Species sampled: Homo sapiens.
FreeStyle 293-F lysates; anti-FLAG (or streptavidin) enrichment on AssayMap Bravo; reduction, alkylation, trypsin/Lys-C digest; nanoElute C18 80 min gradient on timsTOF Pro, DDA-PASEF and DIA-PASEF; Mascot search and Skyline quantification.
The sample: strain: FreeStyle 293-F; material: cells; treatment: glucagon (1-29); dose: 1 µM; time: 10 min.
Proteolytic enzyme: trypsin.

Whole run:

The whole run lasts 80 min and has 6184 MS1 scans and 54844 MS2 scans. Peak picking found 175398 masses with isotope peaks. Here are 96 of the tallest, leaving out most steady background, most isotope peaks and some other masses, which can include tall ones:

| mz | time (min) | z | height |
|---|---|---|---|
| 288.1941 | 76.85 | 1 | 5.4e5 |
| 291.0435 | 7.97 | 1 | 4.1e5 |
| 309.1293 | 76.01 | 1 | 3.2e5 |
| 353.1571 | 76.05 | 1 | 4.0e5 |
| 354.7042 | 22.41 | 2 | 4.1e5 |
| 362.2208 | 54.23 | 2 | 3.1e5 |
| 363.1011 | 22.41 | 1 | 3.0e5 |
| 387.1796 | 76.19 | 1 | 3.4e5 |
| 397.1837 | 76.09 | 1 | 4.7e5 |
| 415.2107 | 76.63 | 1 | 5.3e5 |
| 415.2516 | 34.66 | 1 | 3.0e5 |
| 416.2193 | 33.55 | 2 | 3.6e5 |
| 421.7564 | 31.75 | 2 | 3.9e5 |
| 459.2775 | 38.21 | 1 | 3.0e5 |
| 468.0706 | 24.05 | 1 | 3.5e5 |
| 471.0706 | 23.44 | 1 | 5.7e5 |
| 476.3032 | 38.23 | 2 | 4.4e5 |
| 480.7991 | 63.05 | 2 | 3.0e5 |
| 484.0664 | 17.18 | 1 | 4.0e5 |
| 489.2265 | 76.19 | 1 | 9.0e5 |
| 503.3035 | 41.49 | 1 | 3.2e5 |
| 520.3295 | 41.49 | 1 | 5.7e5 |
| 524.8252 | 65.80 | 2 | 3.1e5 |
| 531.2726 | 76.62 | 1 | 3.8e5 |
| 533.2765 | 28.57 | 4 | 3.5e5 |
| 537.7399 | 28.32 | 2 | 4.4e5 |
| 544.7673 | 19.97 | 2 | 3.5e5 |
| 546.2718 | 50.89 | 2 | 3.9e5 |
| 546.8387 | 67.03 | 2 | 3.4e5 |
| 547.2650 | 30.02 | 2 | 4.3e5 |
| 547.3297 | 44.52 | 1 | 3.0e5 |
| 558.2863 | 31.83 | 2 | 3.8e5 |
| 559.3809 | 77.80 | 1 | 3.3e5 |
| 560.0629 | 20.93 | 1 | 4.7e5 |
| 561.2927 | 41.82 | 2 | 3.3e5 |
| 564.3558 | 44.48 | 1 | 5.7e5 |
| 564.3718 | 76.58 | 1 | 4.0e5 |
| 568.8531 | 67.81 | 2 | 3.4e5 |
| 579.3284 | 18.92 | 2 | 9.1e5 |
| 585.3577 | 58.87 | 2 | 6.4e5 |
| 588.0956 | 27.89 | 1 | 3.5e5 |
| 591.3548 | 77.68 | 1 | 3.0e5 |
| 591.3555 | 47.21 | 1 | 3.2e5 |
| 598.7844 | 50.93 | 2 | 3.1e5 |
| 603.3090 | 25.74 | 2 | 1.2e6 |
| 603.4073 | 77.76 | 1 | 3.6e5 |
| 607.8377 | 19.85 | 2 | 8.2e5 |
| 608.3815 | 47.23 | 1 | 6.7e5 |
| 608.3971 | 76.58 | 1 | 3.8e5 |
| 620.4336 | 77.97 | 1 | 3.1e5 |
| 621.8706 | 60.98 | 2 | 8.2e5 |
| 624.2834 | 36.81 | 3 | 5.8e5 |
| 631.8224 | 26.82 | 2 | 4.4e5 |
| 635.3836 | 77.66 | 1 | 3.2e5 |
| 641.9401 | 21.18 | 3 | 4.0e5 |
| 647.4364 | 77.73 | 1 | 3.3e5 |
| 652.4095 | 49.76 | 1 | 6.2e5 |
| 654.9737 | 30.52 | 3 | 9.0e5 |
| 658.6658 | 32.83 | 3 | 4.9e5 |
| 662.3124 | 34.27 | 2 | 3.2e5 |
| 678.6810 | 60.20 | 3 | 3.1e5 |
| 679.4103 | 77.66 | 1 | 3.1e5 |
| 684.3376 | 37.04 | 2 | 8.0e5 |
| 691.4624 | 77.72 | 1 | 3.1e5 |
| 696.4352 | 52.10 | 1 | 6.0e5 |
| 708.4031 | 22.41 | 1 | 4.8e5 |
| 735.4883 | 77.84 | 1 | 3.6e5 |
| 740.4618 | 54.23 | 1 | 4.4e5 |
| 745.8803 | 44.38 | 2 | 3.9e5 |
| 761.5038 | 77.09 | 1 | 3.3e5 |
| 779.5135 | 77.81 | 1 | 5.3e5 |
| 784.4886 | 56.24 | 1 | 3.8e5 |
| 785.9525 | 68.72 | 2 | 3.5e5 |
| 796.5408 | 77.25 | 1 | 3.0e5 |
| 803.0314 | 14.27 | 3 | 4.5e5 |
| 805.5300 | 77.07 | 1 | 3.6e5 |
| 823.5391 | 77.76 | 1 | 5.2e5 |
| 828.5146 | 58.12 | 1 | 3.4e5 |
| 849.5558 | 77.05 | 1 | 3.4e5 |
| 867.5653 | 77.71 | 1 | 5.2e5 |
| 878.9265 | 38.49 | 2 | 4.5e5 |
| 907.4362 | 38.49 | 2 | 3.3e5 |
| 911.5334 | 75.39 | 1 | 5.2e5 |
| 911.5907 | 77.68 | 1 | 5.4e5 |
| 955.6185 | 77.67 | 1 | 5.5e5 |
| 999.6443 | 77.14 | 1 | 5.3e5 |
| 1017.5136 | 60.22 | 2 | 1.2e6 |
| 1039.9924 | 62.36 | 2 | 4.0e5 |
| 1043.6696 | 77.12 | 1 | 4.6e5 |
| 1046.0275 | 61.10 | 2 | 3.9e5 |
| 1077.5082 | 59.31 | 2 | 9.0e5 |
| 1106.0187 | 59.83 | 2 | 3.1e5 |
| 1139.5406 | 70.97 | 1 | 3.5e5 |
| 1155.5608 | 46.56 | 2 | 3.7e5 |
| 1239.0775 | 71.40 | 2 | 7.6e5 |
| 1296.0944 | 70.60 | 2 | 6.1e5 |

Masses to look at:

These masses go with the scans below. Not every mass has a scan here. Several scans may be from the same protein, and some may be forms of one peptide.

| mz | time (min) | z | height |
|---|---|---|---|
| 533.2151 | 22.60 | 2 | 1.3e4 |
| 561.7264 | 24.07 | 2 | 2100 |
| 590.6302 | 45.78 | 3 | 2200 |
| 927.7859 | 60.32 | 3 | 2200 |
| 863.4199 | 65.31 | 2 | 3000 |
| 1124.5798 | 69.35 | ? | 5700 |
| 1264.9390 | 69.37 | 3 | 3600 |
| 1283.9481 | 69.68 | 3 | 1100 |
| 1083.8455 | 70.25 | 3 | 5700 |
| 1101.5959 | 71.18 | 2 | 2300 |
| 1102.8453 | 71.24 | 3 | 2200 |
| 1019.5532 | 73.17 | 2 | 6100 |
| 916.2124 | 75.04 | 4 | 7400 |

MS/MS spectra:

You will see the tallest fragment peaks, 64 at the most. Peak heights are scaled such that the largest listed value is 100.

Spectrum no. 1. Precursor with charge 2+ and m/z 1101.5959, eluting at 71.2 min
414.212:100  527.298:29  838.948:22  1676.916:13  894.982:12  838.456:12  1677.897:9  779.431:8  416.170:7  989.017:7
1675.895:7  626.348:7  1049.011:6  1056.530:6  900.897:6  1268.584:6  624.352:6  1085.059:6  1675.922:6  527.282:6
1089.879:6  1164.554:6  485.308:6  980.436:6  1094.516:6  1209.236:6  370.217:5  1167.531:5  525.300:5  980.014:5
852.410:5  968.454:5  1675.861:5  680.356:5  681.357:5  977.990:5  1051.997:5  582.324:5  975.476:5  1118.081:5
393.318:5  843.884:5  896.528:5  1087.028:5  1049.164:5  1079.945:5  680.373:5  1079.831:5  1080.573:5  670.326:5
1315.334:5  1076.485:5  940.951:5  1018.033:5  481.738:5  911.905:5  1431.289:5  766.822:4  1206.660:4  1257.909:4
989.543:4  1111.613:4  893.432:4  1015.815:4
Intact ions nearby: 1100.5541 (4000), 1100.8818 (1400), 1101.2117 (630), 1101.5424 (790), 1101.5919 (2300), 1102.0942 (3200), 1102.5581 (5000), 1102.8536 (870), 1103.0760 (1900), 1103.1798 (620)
Best match: [Carbamidomethyl]-AVWLPGSQTELAIVTADFVK [40%]; something unlisted [60%]
Annotation: b3 = 414.212 | b4 = 527.298 | b5 = 624.352 | y6 = 680.356 | y7 = 779.431 | y16^2 = 838.456 | y17^2 = 894.982 | y16 = 1675.895 | b16-H2O = 1676.916 | b16-NH3 = 1677.897

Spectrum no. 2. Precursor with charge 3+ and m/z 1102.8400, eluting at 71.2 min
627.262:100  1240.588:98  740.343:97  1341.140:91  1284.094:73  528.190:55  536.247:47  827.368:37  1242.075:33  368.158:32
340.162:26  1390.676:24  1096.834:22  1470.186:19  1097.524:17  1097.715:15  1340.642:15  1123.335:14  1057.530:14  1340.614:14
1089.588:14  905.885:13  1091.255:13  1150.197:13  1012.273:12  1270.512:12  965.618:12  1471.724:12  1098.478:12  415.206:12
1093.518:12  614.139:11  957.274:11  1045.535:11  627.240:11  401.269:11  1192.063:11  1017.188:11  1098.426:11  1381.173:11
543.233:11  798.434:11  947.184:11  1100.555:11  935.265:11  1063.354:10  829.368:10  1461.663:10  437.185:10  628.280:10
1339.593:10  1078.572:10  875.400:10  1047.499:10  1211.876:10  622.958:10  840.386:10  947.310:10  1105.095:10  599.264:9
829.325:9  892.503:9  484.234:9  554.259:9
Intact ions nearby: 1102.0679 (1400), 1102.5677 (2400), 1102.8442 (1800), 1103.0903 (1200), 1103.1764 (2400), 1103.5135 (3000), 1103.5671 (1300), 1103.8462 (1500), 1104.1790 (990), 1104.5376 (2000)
Best match: [Carbamidomethyl]-FYC[Carbamidomethyl]VLSPEASEDDLNRLDSVAC[Carbamidomethyl]DVLFSK [40%]; something unlisted [60%]
Annotation: a2 = 340.162 | b2 = 368.158 | b3 = 528.190 | a4 = 599.264 | b4 = 627.262 | b5 = 740.343 | b6 = 827.368 | prec-H2O^3 = 1096.834 | y21^2 = 1192.063 | y11 = 1240.588 | y23^2 = 1284.094 | y24^2 = 1340.642 | y25-H2O^2 = 1381.173 | y26-NH3^2 = 1461.663 | y26^2 = 1470.186

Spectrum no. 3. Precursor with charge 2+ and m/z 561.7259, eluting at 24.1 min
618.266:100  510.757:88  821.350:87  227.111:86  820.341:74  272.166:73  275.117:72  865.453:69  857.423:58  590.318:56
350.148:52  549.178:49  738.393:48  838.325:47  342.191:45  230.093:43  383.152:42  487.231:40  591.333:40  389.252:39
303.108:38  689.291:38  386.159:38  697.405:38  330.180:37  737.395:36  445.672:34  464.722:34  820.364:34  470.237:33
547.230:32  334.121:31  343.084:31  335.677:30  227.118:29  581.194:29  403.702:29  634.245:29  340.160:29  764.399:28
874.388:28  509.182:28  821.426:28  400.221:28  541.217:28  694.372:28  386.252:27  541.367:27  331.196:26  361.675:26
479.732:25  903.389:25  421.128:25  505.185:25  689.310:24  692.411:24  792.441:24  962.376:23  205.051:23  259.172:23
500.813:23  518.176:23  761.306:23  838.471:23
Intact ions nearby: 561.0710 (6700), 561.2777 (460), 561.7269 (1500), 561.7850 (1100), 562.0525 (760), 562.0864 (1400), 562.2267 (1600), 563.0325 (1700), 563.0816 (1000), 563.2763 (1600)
Best match: [Carbamidomethyl]-NMMAAC[Carbamidomethyl]DPR [35%]; something unlisted [65%]
Annotation: a2 = 275.117 | b2 = 303.108 | b4 = 505.185 | y4 = 547.230 | y5 = 618.266 | y6 = 689.310 | y7 = 820.341

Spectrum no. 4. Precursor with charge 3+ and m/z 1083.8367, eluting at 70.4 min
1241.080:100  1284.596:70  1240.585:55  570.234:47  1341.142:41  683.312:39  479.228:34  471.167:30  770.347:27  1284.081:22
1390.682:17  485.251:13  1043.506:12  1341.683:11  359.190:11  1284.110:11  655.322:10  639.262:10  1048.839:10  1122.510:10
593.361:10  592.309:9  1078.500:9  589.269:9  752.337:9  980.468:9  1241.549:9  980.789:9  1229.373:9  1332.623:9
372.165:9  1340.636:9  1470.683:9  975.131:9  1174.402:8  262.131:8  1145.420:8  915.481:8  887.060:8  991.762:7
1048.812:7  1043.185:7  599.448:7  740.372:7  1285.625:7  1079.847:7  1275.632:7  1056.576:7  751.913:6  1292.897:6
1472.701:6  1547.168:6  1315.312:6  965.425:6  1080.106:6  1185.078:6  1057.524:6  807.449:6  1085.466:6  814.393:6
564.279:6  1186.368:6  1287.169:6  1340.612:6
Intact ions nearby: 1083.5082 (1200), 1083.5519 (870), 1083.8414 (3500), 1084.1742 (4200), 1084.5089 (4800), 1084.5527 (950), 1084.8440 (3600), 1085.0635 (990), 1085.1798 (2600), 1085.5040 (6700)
Best match: FYC[Carbamidomethyl]VLSPEASEDDLNRLDSVAC[Carbamidomethyl]DVLFSK [60%]; something unlisted [40%]
Annotation: b3 = 471.167 | b4 = 570.234 | y5 = 593.361 | a5 = 655.322 | b5 = 683.312 | b6-H2O = 752.337 | b6 = 770.347 | y11 = 1240.585 | y23^2 = 1284.110 | y24^2 = 1340.636

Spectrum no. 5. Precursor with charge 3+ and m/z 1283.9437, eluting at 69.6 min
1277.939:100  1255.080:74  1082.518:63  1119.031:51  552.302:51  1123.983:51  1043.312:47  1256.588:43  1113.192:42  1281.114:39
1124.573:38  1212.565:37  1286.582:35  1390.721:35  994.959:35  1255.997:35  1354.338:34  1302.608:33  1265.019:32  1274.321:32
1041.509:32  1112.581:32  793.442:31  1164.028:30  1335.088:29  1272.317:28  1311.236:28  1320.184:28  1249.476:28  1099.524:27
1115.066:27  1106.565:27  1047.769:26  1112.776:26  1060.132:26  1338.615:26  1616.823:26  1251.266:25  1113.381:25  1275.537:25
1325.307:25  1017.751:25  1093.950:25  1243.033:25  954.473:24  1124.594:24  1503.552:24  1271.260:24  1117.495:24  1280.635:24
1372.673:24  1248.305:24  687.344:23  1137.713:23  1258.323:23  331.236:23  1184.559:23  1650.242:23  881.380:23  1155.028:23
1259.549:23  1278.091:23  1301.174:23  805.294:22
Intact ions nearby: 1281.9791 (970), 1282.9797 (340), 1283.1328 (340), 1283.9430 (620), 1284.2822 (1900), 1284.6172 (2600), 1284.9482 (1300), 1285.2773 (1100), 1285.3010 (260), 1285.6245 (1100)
Best match: [Carbamidomethyl]-LITGC[Carbamidomethyl]YNILANHADPNSGLDESILEEC[Carbamidomethyl]LQYLEK [30%]; something unlisted [70%]
Annotation: y4 = 552.302 | y6 = 793.442 | b19^2 = 1041.509 | y8 = 1082.518 | y19^2 = 1119.031 | b21-NH3^2 = 1155.028 | b23-NH3^2 = 1255.080 | prec-H2O^3 = 1277.939

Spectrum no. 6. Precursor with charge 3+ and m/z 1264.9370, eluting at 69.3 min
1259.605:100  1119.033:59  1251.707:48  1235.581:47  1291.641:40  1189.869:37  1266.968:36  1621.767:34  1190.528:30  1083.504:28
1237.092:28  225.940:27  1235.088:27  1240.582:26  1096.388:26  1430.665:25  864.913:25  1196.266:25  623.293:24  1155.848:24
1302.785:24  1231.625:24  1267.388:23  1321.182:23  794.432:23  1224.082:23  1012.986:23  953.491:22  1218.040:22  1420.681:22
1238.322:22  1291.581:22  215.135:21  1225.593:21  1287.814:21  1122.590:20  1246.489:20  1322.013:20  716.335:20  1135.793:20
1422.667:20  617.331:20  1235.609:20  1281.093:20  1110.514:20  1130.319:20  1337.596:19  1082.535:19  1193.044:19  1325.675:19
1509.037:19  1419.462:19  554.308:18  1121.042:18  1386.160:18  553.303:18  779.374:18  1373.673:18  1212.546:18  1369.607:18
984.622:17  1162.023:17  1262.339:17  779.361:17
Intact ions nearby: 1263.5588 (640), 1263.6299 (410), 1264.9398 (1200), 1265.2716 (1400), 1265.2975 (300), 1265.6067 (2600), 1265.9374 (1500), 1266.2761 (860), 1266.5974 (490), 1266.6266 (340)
Best match: LITGC[Carbamidomethyl]YNILANHADPNSGLDESILEEC[Carbamidomethyl]LQYLEK [60%]; something unlisted [40%]
Annotation: y7 = 953.491 | b19^2 = 1012.986 | y8 = 1082.535 | y19-NH3^2 = 1110.514 | y19^2 = 1119.033 | b23^2 = 1235.088 | b23^2 13C = 1235.581 | b24^2 = 1291.641 | y23^2 = 1337.596 | b26^2 = 1420.681

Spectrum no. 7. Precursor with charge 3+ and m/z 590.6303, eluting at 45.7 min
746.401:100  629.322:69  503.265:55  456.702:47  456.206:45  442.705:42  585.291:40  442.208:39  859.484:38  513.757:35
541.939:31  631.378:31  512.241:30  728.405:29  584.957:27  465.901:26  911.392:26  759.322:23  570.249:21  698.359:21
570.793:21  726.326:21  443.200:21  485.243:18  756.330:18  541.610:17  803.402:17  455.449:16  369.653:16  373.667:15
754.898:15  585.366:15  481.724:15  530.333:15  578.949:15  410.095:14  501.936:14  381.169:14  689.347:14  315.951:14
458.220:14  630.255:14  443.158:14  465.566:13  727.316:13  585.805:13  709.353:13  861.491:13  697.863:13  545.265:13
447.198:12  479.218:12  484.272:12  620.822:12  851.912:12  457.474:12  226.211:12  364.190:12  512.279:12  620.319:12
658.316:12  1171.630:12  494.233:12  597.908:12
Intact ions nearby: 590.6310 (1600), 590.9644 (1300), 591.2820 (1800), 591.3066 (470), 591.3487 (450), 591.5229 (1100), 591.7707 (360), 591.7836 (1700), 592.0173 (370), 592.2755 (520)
Best match: FDLHSSSHIDTLLER [99%]
Annotation: b8-H2O^2 = 447.198 | b8^2 = 456.206 | y13^3 = 503.265 | y4 = 530.333 | y14^3 = 541.610 | b10^2 = 570.249 | prec-NH3^3 = 584.957 | prec-NH3^3 13C = 585.291 | y10^2 = 585.805 | y11-H2O^2 = 620.319 | y11-NH3^2 = 620.822 | y11^2 = 629.322 | y5 = 631.378 | y12-NH3^2 = 689.347 | y12^2 = 697.863 | y12^2 13C = 698.359 | y6-H2O = 728.405 | y6 = 746.401 | b7-H2O = 756.330 | y14-NH3^2 = 803.402 | y7 = 859.484 | b8 = 911.392

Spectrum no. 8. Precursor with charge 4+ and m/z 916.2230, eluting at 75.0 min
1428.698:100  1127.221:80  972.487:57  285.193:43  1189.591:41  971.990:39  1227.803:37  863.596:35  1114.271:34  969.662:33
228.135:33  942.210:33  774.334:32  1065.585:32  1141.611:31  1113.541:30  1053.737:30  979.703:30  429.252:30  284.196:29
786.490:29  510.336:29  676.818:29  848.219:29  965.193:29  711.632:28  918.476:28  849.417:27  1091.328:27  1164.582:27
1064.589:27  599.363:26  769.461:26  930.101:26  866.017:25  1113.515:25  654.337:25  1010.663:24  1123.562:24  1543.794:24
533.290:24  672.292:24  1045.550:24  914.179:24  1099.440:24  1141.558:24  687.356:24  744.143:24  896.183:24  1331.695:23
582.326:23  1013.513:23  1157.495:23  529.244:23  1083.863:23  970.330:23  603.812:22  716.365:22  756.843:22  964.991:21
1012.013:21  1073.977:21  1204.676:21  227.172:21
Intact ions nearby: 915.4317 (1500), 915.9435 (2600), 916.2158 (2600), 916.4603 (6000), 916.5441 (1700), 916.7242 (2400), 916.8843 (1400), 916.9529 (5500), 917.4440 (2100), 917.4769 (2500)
Best match: VALMLQLLIHEDDDISSNIIGFC[Carbamidomethyl]YDYLHILK [90%]
Annotation: b3 = 284.196 | y4 = 510.336 | y9-H2O^2 = 603.812 | b7 = 769.461 | y6 = 786.490 | y16^2 = 971.990 | y16^2 13C = 972.487 | y8 = 1064.589 | y8 13C = 1065.585 | y29^3 = 1164.582 | y11 = 1428.698

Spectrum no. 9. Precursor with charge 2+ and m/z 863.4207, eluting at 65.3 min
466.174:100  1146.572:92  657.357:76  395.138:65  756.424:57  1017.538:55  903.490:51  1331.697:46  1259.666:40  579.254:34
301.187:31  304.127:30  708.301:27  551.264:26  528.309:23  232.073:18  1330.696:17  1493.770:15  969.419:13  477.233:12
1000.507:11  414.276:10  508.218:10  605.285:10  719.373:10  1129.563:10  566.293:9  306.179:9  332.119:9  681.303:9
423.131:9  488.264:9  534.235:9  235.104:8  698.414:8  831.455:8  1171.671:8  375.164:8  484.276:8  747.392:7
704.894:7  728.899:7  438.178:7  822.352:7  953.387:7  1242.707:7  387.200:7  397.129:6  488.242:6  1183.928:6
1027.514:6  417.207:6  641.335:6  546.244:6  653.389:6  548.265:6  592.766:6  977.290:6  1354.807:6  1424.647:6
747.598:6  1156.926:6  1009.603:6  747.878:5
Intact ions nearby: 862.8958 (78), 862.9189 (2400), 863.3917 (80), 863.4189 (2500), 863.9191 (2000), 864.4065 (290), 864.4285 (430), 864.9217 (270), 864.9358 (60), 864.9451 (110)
Best match: FSC[Carbamidomethyl]LPVSRVEC[Carbamidomethyl]MLK [50%]; something unlisted [50%]
Annotation: b2 = 235.104 | b3 = 395.138 | b4 = 508.218 | y4-NH3 = 534.235 | y4 = 551.264 | b5 = 605.285 | y11-H2O^2 = 657.357 | y11 = 1331.697

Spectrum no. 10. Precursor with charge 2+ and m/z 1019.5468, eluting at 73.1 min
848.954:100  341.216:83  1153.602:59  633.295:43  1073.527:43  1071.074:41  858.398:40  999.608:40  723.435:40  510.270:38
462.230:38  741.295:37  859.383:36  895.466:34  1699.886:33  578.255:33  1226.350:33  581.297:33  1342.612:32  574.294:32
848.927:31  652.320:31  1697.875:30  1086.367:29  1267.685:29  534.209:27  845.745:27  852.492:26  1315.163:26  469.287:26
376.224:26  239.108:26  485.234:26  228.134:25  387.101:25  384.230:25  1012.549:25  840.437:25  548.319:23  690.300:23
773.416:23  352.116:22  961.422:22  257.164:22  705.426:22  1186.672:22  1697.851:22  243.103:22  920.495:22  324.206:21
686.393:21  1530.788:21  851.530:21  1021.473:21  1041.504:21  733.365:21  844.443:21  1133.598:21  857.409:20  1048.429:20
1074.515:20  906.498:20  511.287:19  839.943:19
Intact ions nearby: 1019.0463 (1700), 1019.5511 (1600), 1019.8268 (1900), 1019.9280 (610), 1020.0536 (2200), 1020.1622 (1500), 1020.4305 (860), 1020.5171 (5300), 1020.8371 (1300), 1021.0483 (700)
Best match: NLLPATLQLIDTYASFTR via the M+1 peak [25%]; NLLPATLQ[Deamidated]LIDTYASFTR [20%]; something unlisted [55%]
Annotation (best match): b2 = 228.134 | b3 = 341.216 | y4 = 510.270 | internal PATLQ = 511.287 | y5 = 581.297 | b7-H2O = 705.426 | b7 = 723.435 | y15-H2O^2 = 839.943 | y15-NH3^2 = 840.437 | y15^2 = 848.954 | y9 = 1073.527

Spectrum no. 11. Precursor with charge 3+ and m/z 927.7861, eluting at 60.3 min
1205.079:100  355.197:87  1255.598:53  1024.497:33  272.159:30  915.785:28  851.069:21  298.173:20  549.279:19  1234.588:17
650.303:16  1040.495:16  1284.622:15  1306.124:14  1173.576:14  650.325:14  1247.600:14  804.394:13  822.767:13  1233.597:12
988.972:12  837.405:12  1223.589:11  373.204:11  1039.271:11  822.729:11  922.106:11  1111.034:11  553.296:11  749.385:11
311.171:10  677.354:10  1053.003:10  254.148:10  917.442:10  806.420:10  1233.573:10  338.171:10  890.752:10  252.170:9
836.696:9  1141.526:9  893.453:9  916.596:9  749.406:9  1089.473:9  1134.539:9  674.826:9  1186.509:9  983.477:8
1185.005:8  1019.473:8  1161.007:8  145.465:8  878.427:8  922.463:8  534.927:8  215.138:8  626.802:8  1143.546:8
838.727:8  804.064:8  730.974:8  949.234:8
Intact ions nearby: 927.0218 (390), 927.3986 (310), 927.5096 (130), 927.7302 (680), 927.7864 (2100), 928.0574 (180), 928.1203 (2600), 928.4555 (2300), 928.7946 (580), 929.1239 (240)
Best match: [Carbamidomethyl]-LTTPTYGDLNHLVSATM[Oxidation]SGVTTC[Carbamidomethyl]LR [75%]; something unlisted [25%]
Annotation: b2-H2O = 254.148 | b2 = 272.159 | b3-H2O = 355.197 | b3 = 373.204 | y4 = 549.279 | b5-H2O = 553.296 | b11-H2O^2 = 626.802 | y12^2 = 650.303 | y5 = 650.325 | y6 = 749.406 | y7 = 806.420 | y23^3 = 837.405 | y8 = 893.453 | prec-NH3^3 = 922.106 | y19^2 = 1024.497 | y9 = 1040.495 | y10 = 1141.526 | y22^2 = 1205.079 | b23^2 = 1247.600 | y23^2 = 1255.598 | y24^2 = 1306.124

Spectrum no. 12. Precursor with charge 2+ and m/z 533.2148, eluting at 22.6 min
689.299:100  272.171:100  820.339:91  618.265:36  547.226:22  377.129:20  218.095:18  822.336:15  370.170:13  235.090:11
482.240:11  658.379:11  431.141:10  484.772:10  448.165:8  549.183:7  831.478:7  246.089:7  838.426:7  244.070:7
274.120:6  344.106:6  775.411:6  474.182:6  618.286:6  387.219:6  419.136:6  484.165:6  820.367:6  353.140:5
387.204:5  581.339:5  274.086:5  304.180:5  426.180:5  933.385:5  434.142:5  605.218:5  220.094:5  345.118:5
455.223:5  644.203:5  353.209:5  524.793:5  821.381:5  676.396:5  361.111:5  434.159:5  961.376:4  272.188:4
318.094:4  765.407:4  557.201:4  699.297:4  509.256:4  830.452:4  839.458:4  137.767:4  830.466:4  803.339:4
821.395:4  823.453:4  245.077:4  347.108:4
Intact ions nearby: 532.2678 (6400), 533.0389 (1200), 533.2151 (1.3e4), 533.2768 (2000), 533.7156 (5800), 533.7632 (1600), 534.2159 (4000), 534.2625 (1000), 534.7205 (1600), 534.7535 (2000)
Best match: NMMAAC[Carbamidomethyl]DPR [99%]
Annotation: a2 = 218.095 | b2 = 246.089 | y2 = 272.171 | y4^2 = 274.120 | y3-NH3 = 370.170 | b3 = 377.129 | b4-NH3 = 431.141 | b4 = 448.165 | y4 = 547.226 | y5 = 618.265 | y6 = 689.299 | y7 = 820.339

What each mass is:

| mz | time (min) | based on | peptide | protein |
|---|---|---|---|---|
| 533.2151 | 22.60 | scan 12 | NMMAAC[Carbamidomethyl]DPR | TUBB (or a close relative) |
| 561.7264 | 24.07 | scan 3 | [Carbamidomethyl]-NMMAAC[Carbamidomethyl]DPR (only a guess) | TUBB (or a close relative), if the peptide is right |
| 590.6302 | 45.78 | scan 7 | FDLHSSSHIDTLLER | PPP6R3 |
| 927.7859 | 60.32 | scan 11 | [Carbamidomethyl]-LTTPTYGDLNHLVSATM[Oxidation]SGVTTC[Carbamidomethyl]LR (uncertain) | TUBB (or a close relative), if the peptide is right |
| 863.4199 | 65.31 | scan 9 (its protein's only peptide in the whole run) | FSC[Carbamidomethyl]LPVSRVEC[Carbamidomethyl]MLK (uncertain) | BLTP1, if the peptide is right (rests on one peptide) |
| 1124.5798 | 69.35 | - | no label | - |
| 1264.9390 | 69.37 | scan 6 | LITGC[Carbamidomethyl]YNILANHADPNSGLDESILEEC[Carbamidomethyl]LQYLEK (uncertain) | UBR4, if the peptide is right |
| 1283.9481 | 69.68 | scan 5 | [Carbamidomethyl]-LITGC[Carbamidomethyl]YNILANHADPNSGLDESILEEC[Carbamidomethyl]LQYLEK (only a guess) | UBR4, if the peptide is right |
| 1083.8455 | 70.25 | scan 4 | FYC[Carbamidomethyl]VLSPEASEDDLNRLDSVAC[Carbamidomethyl]DVLFSK (uncertain) | UBR4, if the peptide is right |
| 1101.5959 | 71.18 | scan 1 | [Carbamidomethyl]-AVWLPGSQTELAIVTADFVK (only a guess) | UBR4, if the peptide is right |
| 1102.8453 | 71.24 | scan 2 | [Carbamidomethyl]-FYC[Carbamidomethyl]VLSPEASEDDLNRLDSVAC[Carbamidomethyl]DVLFSK (only a guess) | UBR4, if the peptide is right |
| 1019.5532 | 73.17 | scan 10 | NLLPATLQLIDTYASFTR via the M+1 peak (only a guess) | UBR4, if the peptide is right |
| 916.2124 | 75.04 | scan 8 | VALMLQLLIHEDDDISSNIIGFC[Carbamidomethyl]YDYLHILK | XPOT |